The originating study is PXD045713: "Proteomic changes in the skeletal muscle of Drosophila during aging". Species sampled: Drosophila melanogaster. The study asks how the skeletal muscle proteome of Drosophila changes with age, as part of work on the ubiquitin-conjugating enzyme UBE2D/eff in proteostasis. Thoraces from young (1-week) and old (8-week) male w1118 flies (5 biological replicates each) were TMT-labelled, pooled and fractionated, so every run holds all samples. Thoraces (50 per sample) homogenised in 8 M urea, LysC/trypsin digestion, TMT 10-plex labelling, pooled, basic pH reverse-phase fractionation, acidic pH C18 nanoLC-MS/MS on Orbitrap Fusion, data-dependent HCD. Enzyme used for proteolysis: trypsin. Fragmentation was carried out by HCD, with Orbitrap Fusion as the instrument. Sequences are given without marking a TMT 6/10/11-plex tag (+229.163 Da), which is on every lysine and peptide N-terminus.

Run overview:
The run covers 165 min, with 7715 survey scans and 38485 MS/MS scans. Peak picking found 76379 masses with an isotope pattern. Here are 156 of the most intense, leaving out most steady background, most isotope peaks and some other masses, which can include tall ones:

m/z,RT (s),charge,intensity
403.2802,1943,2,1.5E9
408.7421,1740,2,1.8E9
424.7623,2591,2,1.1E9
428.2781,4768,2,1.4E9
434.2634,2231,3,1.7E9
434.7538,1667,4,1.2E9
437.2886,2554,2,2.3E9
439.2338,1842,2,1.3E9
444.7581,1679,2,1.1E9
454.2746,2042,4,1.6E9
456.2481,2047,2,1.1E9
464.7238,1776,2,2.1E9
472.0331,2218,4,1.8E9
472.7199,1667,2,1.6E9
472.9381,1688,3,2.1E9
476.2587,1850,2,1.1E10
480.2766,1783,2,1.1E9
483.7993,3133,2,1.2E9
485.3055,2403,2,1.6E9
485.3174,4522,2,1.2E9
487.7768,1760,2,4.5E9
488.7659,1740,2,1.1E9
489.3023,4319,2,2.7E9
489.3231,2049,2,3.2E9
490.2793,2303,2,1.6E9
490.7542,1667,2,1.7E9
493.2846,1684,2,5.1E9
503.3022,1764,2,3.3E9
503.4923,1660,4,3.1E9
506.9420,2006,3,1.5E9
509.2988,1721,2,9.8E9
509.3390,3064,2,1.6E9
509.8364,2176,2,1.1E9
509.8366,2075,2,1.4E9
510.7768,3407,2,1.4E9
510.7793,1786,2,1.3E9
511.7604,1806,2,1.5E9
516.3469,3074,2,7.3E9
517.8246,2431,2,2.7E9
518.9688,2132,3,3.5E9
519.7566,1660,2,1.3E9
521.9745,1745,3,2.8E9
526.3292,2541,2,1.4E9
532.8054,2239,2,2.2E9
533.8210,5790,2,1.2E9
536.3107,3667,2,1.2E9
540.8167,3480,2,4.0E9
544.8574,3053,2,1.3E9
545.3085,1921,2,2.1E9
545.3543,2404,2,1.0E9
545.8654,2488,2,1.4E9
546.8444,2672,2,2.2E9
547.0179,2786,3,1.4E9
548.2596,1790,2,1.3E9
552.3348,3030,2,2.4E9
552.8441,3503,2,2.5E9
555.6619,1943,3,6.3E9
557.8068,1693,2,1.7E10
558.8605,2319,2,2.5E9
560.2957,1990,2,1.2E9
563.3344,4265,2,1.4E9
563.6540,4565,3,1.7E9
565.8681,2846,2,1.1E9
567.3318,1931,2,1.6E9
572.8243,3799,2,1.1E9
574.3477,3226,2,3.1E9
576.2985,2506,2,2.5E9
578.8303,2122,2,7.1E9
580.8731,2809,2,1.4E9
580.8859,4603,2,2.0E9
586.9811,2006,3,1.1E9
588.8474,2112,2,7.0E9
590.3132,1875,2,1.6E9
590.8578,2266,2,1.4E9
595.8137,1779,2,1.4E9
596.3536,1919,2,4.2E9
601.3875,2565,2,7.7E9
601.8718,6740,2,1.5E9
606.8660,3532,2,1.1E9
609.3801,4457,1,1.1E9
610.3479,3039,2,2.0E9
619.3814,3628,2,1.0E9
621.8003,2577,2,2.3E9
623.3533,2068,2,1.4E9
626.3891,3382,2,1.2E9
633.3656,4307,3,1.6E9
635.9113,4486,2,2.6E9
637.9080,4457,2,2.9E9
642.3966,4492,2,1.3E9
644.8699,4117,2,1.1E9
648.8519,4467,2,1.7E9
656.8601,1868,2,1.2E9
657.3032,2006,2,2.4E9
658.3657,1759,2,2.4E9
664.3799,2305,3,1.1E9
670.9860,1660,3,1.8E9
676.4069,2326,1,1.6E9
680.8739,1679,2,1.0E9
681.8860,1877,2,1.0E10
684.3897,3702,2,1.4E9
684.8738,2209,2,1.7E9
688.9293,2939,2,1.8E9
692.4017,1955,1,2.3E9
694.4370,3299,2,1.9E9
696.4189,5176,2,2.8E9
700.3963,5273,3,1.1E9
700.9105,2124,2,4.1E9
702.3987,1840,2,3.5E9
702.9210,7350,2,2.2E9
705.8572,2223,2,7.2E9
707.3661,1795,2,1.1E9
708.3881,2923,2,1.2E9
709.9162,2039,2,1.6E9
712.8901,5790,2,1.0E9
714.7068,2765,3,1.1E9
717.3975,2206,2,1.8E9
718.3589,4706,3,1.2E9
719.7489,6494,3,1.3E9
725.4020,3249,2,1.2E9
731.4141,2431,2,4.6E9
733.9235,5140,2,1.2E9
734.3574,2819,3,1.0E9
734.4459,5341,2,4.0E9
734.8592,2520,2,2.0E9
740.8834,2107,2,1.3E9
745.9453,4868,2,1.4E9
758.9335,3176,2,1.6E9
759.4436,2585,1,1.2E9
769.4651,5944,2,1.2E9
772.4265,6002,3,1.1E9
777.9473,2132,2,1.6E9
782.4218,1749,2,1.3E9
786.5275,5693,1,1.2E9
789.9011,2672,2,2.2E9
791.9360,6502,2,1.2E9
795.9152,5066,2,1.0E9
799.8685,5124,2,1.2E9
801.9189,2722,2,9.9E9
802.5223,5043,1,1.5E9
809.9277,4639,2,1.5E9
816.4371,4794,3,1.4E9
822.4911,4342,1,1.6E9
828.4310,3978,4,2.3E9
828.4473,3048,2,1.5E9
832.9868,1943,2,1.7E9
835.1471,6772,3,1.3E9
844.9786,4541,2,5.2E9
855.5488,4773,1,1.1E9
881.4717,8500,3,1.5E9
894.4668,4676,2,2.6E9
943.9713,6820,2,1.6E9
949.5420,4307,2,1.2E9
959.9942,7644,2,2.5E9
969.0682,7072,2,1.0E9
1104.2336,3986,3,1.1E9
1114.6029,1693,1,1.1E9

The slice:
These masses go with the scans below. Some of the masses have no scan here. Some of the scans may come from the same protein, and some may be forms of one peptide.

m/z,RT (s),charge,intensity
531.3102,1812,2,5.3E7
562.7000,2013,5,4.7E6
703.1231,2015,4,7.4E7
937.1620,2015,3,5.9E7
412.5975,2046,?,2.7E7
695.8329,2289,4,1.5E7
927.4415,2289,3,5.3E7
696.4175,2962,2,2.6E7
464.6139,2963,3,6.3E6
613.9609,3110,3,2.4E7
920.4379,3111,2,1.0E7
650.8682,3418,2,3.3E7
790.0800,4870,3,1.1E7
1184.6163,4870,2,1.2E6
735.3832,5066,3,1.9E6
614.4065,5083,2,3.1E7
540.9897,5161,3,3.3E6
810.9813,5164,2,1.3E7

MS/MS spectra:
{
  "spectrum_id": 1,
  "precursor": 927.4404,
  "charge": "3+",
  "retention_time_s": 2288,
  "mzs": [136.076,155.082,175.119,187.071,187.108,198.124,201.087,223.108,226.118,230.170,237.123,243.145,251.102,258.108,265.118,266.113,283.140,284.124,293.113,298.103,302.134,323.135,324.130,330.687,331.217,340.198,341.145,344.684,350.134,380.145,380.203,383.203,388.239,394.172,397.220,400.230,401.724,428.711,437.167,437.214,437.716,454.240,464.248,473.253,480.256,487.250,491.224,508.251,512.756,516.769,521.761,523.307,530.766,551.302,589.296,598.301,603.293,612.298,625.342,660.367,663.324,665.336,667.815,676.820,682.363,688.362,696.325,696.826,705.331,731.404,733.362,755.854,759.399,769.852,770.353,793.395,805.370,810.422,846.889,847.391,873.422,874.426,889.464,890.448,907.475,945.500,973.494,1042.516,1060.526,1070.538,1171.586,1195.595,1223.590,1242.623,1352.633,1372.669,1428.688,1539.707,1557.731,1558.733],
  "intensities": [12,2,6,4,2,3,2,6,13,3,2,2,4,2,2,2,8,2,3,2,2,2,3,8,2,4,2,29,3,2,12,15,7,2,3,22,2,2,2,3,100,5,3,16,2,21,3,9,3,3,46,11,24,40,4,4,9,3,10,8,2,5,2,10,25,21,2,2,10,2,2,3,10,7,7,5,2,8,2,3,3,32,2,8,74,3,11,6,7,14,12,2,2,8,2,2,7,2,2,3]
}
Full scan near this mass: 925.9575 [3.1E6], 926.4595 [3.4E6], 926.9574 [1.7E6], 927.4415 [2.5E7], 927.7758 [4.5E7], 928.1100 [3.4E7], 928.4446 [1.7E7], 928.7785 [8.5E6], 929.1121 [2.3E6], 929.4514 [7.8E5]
Peaks accounted for: y1 (175.119), y4 (400.230), y6 (625.342), y7 (682.363), y8 (810.422), y9 (907.475), y9++ (454.240), y10 (1070.538), y11 (1171.586), y12 (1242.623), y14 (1428.688), y15 (1557.731), b1 (331.217), b2 (388.239), b3 (551.302), b4 (688.362), b4++ (344.684), b5 (759.399), b5++ (380.203), b6 (874.426), b6++ (437.716), b7 (973.494), b7++ (487.250), b8 (1060.526), b8++ (530.766), b9 (1223.590), b9++ (612.298), b10 (1352.633), b10++ (676.820), b11++ (705.331), b12++ (769.852), b13++ (805.370), y4-NH3 (383.203), y7-NH3 (665.336), y8-NH3 (793.395), y9-NH3 (890.448), y15-H2O (1539.707), b6-H2O++ (428.711), b8-H2O (1042.516), b8-H2O++ (521.761), b9-H2O++ (603.293), b10-H2O++ (667.815), b11-H2O++ (696.325), b14-H2O++ (846.889), a3 (523.307), a4 (660.367), a5 (731.404), a7 (945.500), a9 (1195.595), int(GP) (155.082), int(AD) (187.071), int(VS) (187.108), int(PQ-CO) (198.124), int(EA) (201.087), int(SY-CO) (223.108), int(PQ) (226.118), int(TY-CO) (237.123), int(SY) (251.102), int(GEA) (258.108), int(TY) (265.118), int(PQG) (283.140), int(DVS-H2O) (284.124), int(YE) (293.113), int(DVS) (302.134), int(HAD) (324.130), int(YEG) (350.134), int(SYE) (380.145), int(SYEG) (437.167), int(PQGPQ) (508.251), immonium Y (136.076), whole tag (230.170), b11-H2O++ 13C (696.826), b12++ 13C (770.353), b14-H2O++ 13C (847.391), y15 13C (1558.733)
Assignment: TGYHADVSYEGEATYPQGPQPGAR
Probability correct: 99%
From: Cuticular protein 50Cb (Cpr50Cb, Q7K2P1)

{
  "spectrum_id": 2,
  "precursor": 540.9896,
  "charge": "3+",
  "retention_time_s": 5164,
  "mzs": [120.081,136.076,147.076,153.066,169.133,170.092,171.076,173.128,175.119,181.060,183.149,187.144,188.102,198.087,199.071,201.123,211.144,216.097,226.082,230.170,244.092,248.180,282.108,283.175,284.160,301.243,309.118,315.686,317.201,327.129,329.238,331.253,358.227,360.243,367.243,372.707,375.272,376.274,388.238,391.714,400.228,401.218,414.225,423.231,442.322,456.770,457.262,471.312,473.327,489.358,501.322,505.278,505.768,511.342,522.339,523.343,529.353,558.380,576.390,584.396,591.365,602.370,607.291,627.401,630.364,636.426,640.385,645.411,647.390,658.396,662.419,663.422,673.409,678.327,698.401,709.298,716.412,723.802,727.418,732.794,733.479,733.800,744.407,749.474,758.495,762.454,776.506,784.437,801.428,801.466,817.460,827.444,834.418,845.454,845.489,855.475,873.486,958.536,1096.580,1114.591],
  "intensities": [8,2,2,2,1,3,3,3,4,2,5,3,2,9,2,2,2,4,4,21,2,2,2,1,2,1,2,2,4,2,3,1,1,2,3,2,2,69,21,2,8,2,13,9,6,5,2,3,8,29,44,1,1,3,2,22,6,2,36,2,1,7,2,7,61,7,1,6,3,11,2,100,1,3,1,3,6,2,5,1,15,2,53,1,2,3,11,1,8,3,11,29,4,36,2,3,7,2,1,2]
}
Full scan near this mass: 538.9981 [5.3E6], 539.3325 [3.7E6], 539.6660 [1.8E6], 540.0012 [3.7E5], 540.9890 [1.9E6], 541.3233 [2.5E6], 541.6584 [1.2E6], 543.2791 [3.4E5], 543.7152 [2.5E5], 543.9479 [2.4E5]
Peaks accounted for: y1 (376.274), y2 (489.358), y3 (576.390), y4 (663.422), y5 (776.506), b1 (317.201), b2 (388.238), b3 (501.322), b4 (630.364), b5 (744.407), b6 (845.454), b7 (958.536), y3-H2O (558.380), y4-H2O (645.411), y5-H2O (758.495), b6-H2O (827.444), b9-H2O (1114.591), a2 (360.243), a3 (473.327), a4 (602.370), a5 (716.412), a6 (817.460), int(LS-CO) (173.128), int(NT-CO) (188.102), int(NT-H2O) (198.087), int(LS) (201.123), int(NT) (216.097), int(EN-H2O) (226.082), int(EN) (244.092), whole tag (230.170)
Assignment: SALENTLSSLK
Probability correct: 99%
From: Aldo-keto reductase 1B (Ar1, M9PF61)

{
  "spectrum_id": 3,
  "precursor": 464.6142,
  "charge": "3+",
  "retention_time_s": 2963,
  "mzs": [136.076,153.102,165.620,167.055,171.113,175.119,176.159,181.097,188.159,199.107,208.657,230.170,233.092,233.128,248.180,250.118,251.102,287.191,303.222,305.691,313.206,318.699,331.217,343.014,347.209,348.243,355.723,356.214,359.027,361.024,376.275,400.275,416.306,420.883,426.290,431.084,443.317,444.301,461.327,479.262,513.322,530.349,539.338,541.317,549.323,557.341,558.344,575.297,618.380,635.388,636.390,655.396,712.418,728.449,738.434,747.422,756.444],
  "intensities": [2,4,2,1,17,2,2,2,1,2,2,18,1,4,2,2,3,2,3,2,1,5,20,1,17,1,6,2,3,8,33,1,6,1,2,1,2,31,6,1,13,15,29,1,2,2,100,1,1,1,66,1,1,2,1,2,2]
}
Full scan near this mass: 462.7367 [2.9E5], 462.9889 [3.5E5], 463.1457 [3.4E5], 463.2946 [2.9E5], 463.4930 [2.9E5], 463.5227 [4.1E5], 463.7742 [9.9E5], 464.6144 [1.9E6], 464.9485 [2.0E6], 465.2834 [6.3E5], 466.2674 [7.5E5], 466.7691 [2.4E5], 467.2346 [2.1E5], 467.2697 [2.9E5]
Peaks accounted for: y1 (376.275), y2 (539.338), y3 (636.390), y3++ (318.699), b1 (331.217), b2 (444.301), b3 (558.344), b4 (655.396), b5 (756.444), y3-H2O (618.380), b2-H2O (426.290), b3-NH3 (541.317), b5-H2O (738.434), a1 (303.222), a2 (416.306), a3 (530.349), a5 (728.449), int(PT-CO) (171.113), int(PT-H2O) (181.097), int(PT) (199.107), immonium Y (136.076), whole tag (230.170)
Assignment: TLNPTPYK
Probability correct: 99%
From: Nicotinate phosphoribosyltransferase (Naprt, Q9VQX4)

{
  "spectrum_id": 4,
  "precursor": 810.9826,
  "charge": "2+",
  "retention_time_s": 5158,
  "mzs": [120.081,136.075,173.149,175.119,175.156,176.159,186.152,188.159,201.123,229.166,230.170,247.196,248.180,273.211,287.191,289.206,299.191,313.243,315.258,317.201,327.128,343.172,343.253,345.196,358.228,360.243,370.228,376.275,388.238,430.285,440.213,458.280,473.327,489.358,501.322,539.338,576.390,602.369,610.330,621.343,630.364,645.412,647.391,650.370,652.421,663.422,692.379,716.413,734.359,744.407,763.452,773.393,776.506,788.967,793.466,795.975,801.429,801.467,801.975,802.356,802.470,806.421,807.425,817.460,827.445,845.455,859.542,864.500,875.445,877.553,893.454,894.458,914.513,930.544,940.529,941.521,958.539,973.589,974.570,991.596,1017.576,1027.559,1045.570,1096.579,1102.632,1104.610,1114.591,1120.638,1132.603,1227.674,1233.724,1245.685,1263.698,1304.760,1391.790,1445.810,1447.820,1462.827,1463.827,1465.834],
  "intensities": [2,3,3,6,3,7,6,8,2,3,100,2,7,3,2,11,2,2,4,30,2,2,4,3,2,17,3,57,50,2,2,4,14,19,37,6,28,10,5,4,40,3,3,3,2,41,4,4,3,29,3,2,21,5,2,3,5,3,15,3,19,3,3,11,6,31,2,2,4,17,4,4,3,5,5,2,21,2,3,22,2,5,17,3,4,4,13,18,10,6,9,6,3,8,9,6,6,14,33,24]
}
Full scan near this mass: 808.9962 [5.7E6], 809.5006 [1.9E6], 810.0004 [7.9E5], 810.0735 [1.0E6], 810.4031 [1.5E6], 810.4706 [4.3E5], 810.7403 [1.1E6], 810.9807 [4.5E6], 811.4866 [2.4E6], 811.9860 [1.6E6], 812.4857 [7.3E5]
Same neutral mass as scan 2, at another charge and at about the same time. The peaks in common include that scan's b5, b6, b7, y1, y2, y3, y4 and y5.
Peaks accounted for: y1 (376.275), y2 (489.358), y3 (576.390), y4 (663.422), y5 (776.506), y6 (877.553), y7 (991.596), y8 (1120.638), y9 (1233.724), y10 (1304.760), b1 (317.201), b2 (388.238), b3 (501.322), b4 (630.364), b5 (744.407), b6 (845.455), b7 (958.539), b8 (1045.570), b9 (1132.603), b10 (1245.685), y4-H2O (645.412), y6-H2O (859.542), y7-H2O (973.589), y7-NH3 (974.570), y8-H2O (1102.632), b2-H2O (370.228), b6-H2O (827.445), b7-H2O (940.529), b7-NH3 (941.521), b8-H2O (1027.559), b9-H2O (1114.591), b10-H2O (1227.674), a1 (289.206), a2 (360.243), a3 (473.327), a4 (602.369), a5 (716.413), a6 (817.460), a7 (930.544), a8 (1017.576), a9 (1104.610), p-H2O++ (801.975), p-NH3++ (802.470), int(LS) (201.123), whole tag (230.170)
Assignment: SALENTLSSLK
Probability correct: 99%
From: Aldo-keto reductase 1B (Ar1, M9PF61)

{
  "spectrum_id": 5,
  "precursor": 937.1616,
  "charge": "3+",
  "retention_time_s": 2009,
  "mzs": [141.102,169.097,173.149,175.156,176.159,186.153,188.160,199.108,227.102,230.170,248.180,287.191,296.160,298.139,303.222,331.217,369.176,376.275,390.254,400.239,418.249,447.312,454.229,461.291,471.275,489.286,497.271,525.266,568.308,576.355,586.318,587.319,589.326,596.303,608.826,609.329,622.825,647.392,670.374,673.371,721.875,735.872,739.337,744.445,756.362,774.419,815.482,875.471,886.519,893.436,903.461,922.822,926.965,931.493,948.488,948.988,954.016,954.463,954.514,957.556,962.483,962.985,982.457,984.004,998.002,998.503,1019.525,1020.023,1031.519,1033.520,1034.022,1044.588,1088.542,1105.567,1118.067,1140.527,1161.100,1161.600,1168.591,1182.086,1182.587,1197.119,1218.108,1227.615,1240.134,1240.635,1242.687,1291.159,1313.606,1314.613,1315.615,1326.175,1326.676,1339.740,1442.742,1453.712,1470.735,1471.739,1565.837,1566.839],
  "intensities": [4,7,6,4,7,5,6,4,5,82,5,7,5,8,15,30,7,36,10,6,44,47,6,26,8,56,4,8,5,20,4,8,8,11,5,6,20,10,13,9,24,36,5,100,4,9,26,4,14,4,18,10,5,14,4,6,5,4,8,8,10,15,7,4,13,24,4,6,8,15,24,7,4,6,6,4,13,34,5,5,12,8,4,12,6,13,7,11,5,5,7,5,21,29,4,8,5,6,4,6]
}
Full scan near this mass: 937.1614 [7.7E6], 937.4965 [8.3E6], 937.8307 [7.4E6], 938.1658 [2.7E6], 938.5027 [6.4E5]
Peaks accounted for: y1 (376.275), y2 (447.312), y3 (576.355), y4 (647.392), y5 (744.445), y6 (815.482), y7 (886.519), y8 (957.556), y9 (1044.588), y11 (1242.687), y12 (1339.740), y12++ (670.374), y14 (1565.837), y17++ (954.016), y21++ (1161.100), y23++ (1240.134), b1 (331.217), b2 (418.249), b3 (489.286), b5 (673.371), b6 (774.419), b7 (903.461), b8 (1031.519), b9 (1088.542), b10++ (622.825), b12 (1470.735), b12++ (735.872), b16++ (926.965), b17++ (962.483), b18++ (998.002), b19++ (1033.520), b22++ (1182.086), b2-H2O (400.239), b3-H2O (471.275), b10-NH3 (1227.615), b12-NH3 (1453.712), a1 (303.222), a2 (390.254), a3 (461.291), a7 (875.471), a12 (1442.742), p-NH3+++ (931.493), int(AP-CO) (141.102), int(AP) (169.097), int(PT) (199.108), int(PE) (227.102), int(PPT) (296.160), int(PAE) (298.139), int(APAE) (369.176), int(PPTSA) (454.229), int(PPTSAA) (525.266), whole tag (230.170), y17++ 13C (954.514), b17++ 13C (962.985), b18++ 13C (998.503), b19++ 13C (1034.022), y21++ 13C (1161.600), b22++ 13C (1182.587), y23++ 13C (1240.635), b12 13C (1471.739), y14 13C (1566.839)
Assignment: TSAPSTEQGRPEPPTSAAAPAEAK
Probability correct: 99%
From: Eukaryotic translation initiation factor 4E1 (eIF4E1, P48598)

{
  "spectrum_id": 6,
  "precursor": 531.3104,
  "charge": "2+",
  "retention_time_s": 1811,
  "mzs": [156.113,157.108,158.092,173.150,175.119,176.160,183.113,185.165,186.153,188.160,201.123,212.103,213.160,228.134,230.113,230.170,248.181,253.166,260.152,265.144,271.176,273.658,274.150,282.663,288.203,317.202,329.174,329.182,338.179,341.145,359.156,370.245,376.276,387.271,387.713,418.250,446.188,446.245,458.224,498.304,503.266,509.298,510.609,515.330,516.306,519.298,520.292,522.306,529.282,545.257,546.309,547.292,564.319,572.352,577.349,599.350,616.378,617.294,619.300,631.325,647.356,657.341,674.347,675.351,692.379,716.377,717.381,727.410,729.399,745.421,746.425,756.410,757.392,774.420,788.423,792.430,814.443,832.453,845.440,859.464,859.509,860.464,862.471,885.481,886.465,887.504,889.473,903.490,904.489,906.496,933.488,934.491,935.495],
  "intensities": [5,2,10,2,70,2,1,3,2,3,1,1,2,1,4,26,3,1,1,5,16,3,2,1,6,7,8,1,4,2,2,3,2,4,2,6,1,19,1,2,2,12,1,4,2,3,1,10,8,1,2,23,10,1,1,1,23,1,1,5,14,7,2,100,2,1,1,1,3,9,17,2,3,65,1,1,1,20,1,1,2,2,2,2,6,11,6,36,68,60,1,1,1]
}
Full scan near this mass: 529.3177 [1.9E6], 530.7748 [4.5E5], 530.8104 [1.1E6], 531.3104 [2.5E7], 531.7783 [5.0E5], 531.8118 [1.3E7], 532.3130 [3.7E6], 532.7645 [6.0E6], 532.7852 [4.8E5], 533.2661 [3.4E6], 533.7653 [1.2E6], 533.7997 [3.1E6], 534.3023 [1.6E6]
Peaks accounted for: y1 (175.119), y2 (288.203), y3 (387.271), y4 (515.330), y5 (616.378), y6 (745.421), b1 (317.202), b2 (446.245), b3 (547.292), b4 (675.351), b5 (774.420), b6 (887.504), y1-H2O (157.108), y1-NH3 (158.092), y2-NH3 (271.176), y3-NH3 (370.245), y4-NH3 (498.304), y5-NH3 (599.350), y6-H2O (727.410), b3-H2O (529.282), b4-H2O (657.341), b5-H2O (756.410), b5-NH3 (757.392), a2 (418.250), a3 (519.298), a4 (647.356), a5 (746.425), a6 (859.509), p-H2O++ (522.306), int(VI-CO) (185.165), int(TQ-H2O) (212.103), int(VI) (213.160), int(QV) (228.134), int(TQ) (230.113), int(TQV) (329.182), int(ETQ-H2O) (341.145), int(ETQ) (359.156), int(ETQV) (458.224), whole tag (230.170)
Assignment: SETQVIR
Probability correct: 99%
From: LD07988p (Dmel\CG8578, Q9VXN3)

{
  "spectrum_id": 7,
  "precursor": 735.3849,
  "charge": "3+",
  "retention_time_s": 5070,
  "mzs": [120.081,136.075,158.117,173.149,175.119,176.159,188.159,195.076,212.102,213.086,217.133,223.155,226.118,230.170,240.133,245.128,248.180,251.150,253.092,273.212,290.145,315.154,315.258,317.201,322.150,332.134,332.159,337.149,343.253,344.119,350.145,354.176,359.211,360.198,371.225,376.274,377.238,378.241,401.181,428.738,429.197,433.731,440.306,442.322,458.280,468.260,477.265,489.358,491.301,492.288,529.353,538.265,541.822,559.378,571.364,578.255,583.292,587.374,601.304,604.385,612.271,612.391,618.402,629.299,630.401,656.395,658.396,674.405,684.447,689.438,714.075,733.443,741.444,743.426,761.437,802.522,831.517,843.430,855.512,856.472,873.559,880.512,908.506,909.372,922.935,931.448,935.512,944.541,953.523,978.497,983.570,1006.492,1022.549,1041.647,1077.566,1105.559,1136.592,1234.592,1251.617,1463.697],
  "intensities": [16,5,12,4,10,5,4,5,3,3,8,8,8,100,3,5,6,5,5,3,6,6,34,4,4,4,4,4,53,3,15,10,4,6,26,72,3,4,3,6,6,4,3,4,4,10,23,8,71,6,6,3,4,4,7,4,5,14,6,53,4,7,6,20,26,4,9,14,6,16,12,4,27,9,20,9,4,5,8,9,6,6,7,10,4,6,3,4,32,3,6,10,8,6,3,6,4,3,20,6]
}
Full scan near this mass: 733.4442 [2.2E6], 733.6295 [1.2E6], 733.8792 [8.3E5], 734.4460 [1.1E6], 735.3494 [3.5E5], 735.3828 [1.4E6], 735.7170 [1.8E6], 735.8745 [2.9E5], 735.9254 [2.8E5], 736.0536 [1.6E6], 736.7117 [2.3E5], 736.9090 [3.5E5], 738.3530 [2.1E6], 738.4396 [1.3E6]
Peaks accounted for: y1 (376.274), y2 (491.301), y3 (604.385), y4 (741.444), y4++ (371.225), y5 (856.472), y5++ (428.738), y6 (953.523), y6++ (477.265), y14++ (931.448), b1 (343.253), b2 (440.306), b3 (587.374), b4 (674.405), b5 (761.437), b6 (908.506), b7 (1022.549), b8 (1136.592), b9 (1251.617), b11 (1463.697), y6-H2O (935.512), y6-H2O++ (468.260), y8-NH3++ (583.292), y14-NH3++ (922.935), b4-H2O (656.395), b5-H2O (743.426), b9-NH3 (1234.592), a1 (315.258), a3 (559.378), a5 (733.443), a6 (880.512), int(DP) (213.086), int(PF-CO) (217.133), int(HI-CO) (223.155), int(PF) (245.128), int(HI) (251.150), int(DH) (253.092), int(PFS) (332.159), int(NND) (344.119), int(PDH) (350.145), int(PDHID) (578.255), immonium F (120.081), whole tag (230.170)
Assignment: LPFSSFNNDPDHIDK
Probability correct: 99%
From: Mediator of RNA polymerase II transcription subunit 27 (MED27, Q9VNG0)

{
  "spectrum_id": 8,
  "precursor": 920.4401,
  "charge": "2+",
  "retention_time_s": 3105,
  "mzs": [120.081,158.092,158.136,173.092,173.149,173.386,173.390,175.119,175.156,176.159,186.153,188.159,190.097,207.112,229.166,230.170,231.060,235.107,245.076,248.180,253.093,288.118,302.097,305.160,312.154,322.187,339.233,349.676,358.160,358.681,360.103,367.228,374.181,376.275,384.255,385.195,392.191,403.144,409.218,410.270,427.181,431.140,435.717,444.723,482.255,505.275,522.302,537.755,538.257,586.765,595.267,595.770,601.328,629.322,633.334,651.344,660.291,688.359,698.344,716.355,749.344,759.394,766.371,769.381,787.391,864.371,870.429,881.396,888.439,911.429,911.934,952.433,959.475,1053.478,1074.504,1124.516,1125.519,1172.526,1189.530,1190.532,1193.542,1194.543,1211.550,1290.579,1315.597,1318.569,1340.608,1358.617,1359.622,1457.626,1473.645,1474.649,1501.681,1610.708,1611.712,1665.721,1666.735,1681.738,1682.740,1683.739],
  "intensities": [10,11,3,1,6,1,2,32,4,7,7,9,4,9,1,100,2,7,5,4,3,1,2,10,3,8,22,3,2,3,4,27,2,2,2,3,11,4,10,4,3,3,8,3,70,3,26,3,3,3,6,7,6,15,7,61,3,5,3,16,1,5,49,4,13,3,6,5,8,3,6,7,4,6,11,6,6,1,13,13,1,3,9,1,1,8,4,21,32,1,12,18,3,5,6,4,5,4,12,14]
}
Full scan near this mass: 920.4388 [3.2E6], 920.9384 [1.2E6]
Peaks accounted for: y1 (175.119), y2 (322.187), y3 (409.218), y4 (522.302), y5 (651.344), y6 (766.371), y7 (881.396), y8 (952.433), y9 (1053.478), y10 (1124.516), y11 (1211.550), y12 (1358.617), y13 (1473.645), b1 (367.228), b2 (482.255), b3 (629.322), b4 (716.355), b5 (787.391), b6 (888.439), b7 (959.475), b8 (1074.504), b8++ (537.755), b9 (1189.530), b9++ (595.267), b10 (1318.569), y1-NH3 (158.092), y2-NH3 (305.160), y3-NH3 (392.191), y4-NH3 (505.275), y5-H2O (633.334), y6-NH3 (749.344), y7-NH3 (864.371), y11-H2O (1193.542), y12-H2O (1340.608), b4-H2O (698.344), b5-H2O (769.381), b6-H2O (870.429), a1 (339.233), a3 (601.328), a4 (688.359), a5 (759.394), a10 (1290.579), p-H2O++ (911.429), int(AT) (173.092), int(FS-CO) (207.112), int(DD) (231.060), int(FS) (235.107), int(DE) (245.076), int(TAD) (288.118), int(ADD) (302.097), int(DEL) (358.160), int(DDE) (360.103), int(TADD) (403.144), int(ADDE) (431.140), immonium F (120.081), whole tag (230.170), b8++ 13C (538.257), b9++ 13C (595.770), p-H2O++ 13C (911.934), y10 13C (1125.519), b9 13C (1190.532), y12 13C (1359.622), y13 13C (1474.649)
Assignment: HDFSATADDELSFR
Probability correct: 99%
From: Growth factor receptor-bound protein 2 (drk, Q08012)

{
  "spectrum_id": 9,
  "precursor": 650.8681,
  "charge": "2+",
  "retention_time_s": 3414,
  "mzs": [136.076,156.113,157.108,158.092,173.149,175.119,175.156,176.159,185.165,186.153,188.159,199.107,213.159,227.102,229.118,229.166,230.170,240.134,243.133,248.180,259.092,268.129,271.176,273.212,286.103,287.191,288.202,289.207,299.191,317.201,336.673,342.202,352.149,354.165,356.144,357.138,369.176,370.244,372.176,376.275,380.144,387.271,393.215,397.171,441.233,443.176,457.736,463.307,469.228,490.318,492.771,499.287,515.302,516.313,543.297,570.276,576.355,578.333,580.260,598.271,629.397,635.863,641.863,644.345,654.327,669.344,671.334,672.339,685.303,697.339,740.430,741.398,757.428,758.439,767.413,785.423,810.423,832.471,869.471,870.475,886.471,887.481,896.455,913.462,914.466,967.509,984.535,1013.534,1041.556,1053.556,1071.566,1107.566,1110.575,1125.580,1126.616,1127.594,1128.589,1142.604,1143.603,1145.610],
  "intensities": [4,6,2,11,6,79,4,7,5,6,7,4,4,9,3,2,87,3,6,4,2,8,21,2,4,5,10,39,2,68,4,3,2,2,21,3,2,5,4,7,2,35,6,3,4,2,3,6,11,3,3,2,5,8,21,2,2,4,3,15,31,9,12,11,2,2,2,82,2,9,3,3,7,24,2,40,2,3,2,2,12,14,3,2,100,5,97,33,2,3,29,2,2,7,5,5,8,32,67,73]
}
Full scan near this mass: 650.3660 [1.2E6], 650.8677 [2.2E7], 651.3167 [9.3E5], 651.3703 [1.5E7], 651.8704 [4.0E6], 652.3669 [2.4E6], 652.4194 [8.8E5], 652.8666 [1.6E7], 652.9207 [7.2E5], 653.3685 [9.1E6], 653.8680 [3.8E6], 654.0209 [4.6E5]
Peaks accounted for: y1 (175.119), y2 (288.202), y3 (387.271), y4 (516.313), y5 (629.397), y6 (758.439), y7 (887.481), y8 (984.535), y8++ (492.771), b1 (317.201), b3 (543.297), b4 (672.339), b5 (785.423), b6 (914.466), b7 (1013.534), b8 (1126.616), y1-H2O (157.108), y1-NH3 (158.092), y2-NH3 (271.176), y3-NH3 (370.244), y4-NH3 (499.287), y6-H2O (740.430), y7-H2O (869.471), y8-NH3 (967.509), b4-H2O (654.327), b5-H2O (767.413), b6-H2O (896.455), a1 (289.207), a3 (515.302), a4 (644.345), a5 (757.428), a6 (886.471), p-H2O++ (641.863), int(VL-CO) (185.165), int(PE-CO) (199.107), int(VL) (213.159), int(PE) (227.102), int(EV) (229.118), int(EI) (243.133), int(EE) (259.092), int(IEV) (342.202), int(EEI-H2O) (354.165), int(PEE) (356.144), int(EEI) (372.176), int(PEEI) (469.228), int(PEEIE) (598.271), int(PEEIEV) (697.339), whole tag (230.170)
Assignment: SPEEIEVLR
Probability correct: 99%
From: Xaa-Pro dipeptidase (Dip-C, Q9VG79)

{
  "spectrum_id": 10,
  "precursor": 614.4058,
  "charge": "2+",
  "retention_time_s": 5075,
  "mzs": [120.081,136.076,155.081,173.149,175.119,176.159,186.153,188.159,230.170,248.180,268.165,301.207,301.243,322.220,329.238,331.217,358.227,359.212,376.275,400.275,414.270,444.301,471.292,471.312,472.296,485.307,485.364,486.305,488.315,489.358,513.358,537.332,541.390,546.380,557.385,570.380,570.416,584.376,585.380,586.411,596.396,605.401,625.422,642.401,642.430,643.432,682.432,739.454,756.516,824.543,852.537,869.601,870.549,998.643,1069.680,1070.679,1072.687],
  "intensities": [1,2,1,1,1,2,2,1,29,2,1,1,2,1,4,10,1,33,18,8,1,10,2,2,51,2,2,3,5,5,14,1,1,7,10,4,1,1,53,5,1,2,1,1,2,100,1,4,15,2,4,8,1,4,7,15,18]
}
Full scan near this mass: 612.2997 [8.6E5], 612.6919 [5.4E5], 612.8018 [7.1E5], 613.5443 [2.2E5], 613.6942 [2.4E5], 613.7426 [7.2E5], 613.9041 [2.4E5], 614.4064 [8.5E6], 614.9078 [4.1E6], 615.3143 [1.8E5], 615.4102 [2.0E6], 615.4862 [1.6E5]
Peaks accounted for: y1 (376.275), y2 (489.358), y3 (546.380), y4 (643.432), y4++ (322.220), y5 (756.516), y6 (869.601), b1 (359.212), b2 (472.296), b3 (585.380), b4 (682.432), b5 (739.454), b6 (852.537), y4-H2O (625.422), a1 (331.217), a2 (444.301), a3 (557.385), a6 (824.543), p-H2O++ (605.401), int(PG) (155.081), int(LPG) (268.165), whole tag (230.170)
Assignment: ELLPGLK
Probability correct: 99%
From: Xaa-Pro dipeptidase (Dip-C, Q9VG79)

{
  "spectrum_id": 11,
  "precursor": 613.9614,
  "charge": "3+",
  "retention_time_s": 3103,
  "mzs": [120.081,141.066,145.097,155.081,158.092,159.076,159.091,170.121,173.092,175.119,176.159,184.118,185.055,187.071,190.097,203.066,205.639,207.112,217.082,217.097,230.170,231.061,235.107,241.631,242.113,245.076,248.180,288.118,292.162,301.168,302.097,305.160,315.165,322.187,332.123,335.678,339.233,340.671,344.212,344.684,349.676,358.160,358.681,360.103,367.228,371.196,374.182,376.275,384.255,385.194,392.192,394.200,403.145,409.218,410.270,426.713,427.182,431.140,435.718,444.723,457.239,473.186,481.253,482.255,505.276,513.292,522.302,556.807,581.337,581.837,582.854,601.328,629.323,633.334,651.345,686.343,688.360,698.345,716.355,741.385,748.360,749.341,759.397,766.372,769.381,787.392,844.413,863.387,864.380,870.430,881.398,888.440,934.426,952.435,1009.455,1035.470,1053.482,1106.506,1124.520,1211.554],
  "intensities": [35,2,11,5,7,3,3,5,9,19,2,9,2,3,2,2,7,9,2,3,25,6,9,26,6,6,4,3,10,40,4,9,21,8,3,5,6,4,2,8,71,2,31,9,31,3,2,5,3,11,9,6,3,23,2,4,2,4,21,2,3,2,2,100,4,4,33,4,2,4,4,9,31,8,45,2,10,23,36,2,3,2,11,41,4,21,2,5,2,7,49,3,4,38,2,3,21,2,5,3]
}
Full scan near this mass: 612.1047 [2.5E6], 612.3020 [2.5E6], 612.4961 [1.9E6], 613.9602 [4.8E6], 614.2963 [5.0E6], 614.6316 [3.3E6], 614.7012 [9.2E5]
The same neutral mass as scan 8, in a different charge state and at about the same time. Recurring here: scan 8's y4, y5, y6, y7, y8, y9, y10 and y11.
Peaks accounted for: y1 (175.119), y2 (322.187), y3 (409.218), y4 (522.302), y5 (651.345), y6 (766.372), y7 (881.398), y8 (952.435), y9 (1053.482), y10 (1124.520), y11 (1211.554), b1 (367.228), b1++ (184.118), b2 (482.255), b2++ (241.631), b3 (629.323), b3++ (315.165), b4 (716.355), b4++ (358.681), b5 (787.392), b5++ (394.200), b6 (888.440), b6++ (444.723), y1-NH3 (158.092), y2-NH3 (305.160), y3-NH3 (392.192), y4-NH3 (505.276), y5-H2O (633.334), y6-H2O (748.360), y6-NH3 (749.341), y7-H2O (863.387), y7-NH3 (864.380), y8-H2O (934.426), y9-H2O (1035.470), y10-H2O (1106.506), b4-H2O (698.345), b4-H2O++ (349.676), b5-H2O (769.381), b5-H2O++ (385.194), b6-H2O (870.430), b6-H2O++ (435.718), a1 (339.233), a3 (601.328), a4 (688.360), a5 (759.397), int(SA-H2O) (141.066), int(AT-CO) (145.097), int(AT-H2O) (155.081), int(SA) (159.076), int(AT) (173.092), int(AD) (187.071), int(DD-CO) (203.066), int(FS-CO) (207.112), int(DE-CO) (217.082), int(FS-H2O) (217.097), int(DD) (231.061), int(FS) (235.107), int(DE) (245.076), int(TAD) (288.118), int(ADD) (302.097), int(DEL) (358.160), int(DDE) (360.103), int(TADD) (403.145), int(ADDE) (431.140), int(DDEL) (473.186), immonium F (120.081), whole tag (230.170)
Assignment: HDFSATADDELSFR
Probability correct: 99%
From: Growth factor receptor-bound protein 2 (drk, Q08012)

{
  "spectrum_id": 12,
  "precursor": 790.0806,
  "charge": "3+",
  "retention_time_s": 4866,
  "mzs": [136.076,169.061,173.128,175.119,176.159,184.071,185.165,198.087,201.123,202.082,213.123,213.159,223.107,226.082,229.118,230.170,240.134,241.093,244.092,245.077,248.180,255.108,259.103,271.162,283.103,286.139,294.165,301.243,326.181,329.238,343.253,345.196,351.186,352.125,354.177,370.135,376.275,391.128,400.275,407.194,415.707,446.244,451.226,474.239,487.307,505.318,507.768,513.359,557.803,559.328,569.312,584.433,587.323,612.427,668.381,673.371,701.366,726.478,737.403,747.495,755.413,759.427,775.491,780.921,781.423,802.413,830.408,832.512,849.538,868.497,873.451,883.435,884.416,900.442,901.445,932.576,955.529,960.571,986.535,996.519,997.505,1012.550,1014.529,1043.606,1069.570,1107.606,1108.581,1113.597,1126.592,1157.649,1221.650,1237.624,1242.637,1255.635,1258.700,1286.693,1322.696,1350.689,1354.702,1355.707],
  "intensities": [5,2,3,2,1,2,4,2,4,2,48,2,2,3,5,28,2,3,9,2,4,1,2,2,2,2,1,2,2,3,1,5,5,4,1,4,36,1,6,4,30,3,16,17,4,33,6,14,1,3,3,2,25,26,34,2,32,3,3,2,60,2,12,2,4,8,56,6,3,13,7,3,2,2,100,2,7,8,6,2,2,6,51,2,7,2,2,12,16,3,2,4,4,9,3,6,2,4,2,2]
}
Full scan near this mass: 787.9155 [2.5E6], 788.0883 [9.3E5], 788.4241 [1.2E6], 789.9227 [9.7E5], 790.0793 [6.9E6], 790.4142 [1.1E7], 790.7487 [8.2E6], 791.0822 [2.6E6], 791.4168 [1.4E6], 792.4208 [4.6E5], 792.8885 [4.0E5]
Peaks accounted for: y1 (376.275), y2 (505.318), y3 (668.381), y4 (755.413), y5 (868.497), y6 (955.529), y7 (1012.550), y8 (1069.570), y9 (1126.592), y10 (1255.635), y11 (1354.702), b1 (345.196), b2 (474.239), b3 (587.323), b4 (701.366), b5 (830.408), b6 (901.445), b7 (1014.529), b8 (1113.597), b9 (1242.637), y2-H2O (487.307), y3-NH3++ (326.181), y4-H2O (737.403), y9-H2O (1108.581), y10-H2O (1237.624), b3-H2O (569.312), b6-H2O (883.435), b6-NH3 (884.416), b7-H2O (996.519), b7-NH3 (997.505), a2 (446.244), a3 (559.328), a4 (673.371), a5 (802.413), a6 (873.451), a7 (986.535), int(SL-CO) (173.128), int(GGS-H2O) (184.071), int(LV-CO) (185.165), int(SL) (201.123), int(GGS) (202.082), int(LV) (213.159), int(NE-H2O) (226.082), int(VE) (229.118), int(NE) (244.092), int(GGGS) (259.103), int(VEG) (286.139), immonium Y (136.076), whole tag (230.170), y11 13C (1355.707)
Assignment: DEINEALVEGGGSLSYEK
Probability correct: 99%
From: Cytochrome P450 6g1 (Cyp6g1, Q9V674)

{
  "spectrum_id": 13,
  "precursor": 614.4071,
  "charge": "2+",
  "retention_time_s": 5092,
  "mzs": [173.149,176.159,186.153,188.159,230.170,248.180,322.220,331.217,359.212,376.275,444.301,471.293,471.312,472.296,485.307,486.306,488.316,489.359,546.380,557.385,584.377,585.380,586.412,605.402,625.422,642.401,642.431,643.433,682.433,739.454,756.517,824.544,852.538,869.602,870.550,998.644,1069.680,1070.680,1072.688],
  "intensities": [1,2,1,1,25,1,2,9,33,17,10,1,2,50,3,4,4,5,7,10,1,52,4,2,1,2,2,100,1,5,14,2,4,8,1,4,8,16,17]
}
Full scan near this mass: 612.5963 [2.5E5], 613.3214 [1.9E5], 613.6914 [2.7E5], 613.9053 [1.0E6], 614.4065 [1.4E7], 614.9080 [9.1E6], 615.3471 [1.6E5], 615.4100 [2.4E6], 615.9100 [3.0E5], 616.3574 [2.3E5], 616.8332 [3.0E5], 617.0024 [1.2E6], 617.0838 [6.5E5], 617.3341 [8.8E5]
The same precursor as scan 10 and at about the same time. Recurring here: scan 10's b6, y1, y2, y3, y4, y4++, y5 and y6.
Peaks accounted for: y1 (376.275), y2 (489.359), y3 (546.380), y4 (643.433), y4++ (322.220), y5 (756.517), y6 (869.602), b1 (359.212), b2 (472.296), b3 (585.380), b4 (682.433), b5 (739.454), b6 (852.538), y4-H2O (625.422), a1 (331.217), a2 (444.301), a3 (557.385), a6 (824.544), p-H2O++ (605.402), whole tag (230.170)
Assignment: ELLPGLK
Probability correct: 99%
From: Xaa-Pro dipeptidase (Dip-C, Q9VG79)

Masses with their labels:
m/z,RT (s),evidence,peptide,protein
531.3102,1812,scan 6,SETQVIR,LD07988p (Q9VXN3)
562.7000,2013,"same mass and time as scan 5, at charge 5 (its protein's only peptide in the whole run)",TSAPSTEQGRPEPPTSAAAPAEAK,eIF4E1 (rests on one peptide)
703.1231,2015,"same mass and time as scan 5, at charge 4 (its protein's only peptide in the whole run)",TSAPSTEQGRPEPPTSAAAPAEAK,eIF4E1 (rests on one peptide)
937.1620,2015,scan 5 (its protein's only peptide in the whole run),TSAPSTEQGRPEPPTSAAAPAEAK,eIF4E1 (rests on one peptide)
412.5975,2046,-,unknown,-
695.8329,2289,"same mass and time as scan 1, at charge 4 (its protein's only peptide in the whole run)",TGYHADVSYEGEATYPQGPQPGAR,Cpr50Cb (rests on one peptide)
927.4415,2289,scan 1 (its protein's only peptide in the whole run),TGYHADVSYEGEATYPQGPQPGAR,Cpr50Cb (rests on one peptide)
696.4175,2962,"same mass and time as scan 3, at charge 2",TLNPTPYK,Naprt
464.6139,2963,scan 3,TLNPTPYK,Naprt
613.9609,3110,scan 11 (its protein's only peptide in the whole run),HDFSATADDELSFR,drk (rests on one peptide)
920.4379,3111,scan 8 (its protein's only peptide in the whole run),HDFSATADDELSFR,drk (rests on one peptide)
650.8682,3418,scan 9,SPEEIEVLR,Dip-C
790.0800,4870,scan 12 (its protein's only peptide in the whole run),DEINEALVEGGGSLSYEK,Cyp6g1 (rests on one peptide)
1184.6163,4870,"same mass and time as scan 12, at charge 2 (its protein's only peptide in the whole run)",DEINEALVEGGGSLSYEK,Cyp6g1 (rests on one peptide)
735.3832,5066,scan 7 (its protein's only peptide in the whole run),LPFSSFNNDPDHIDK,MED27 (rests on one peptide)
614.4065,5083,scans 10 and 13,ELLPGLK,Dip-C
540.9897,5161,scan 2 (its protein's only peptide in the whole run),SALENTLSSLK,Ar1 (rests on one peptide)
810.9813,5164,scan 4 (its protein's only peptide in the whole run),SALENTLSSLK,Ar1 (rests on one peptide)

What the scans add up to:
- Scans 9, 10 and 13: 2 peptides of Xaa-Pro dipeptidase (Dip-C, Q9VG79). These scans cover residues 31-37 and 191-199 of its 491 residues.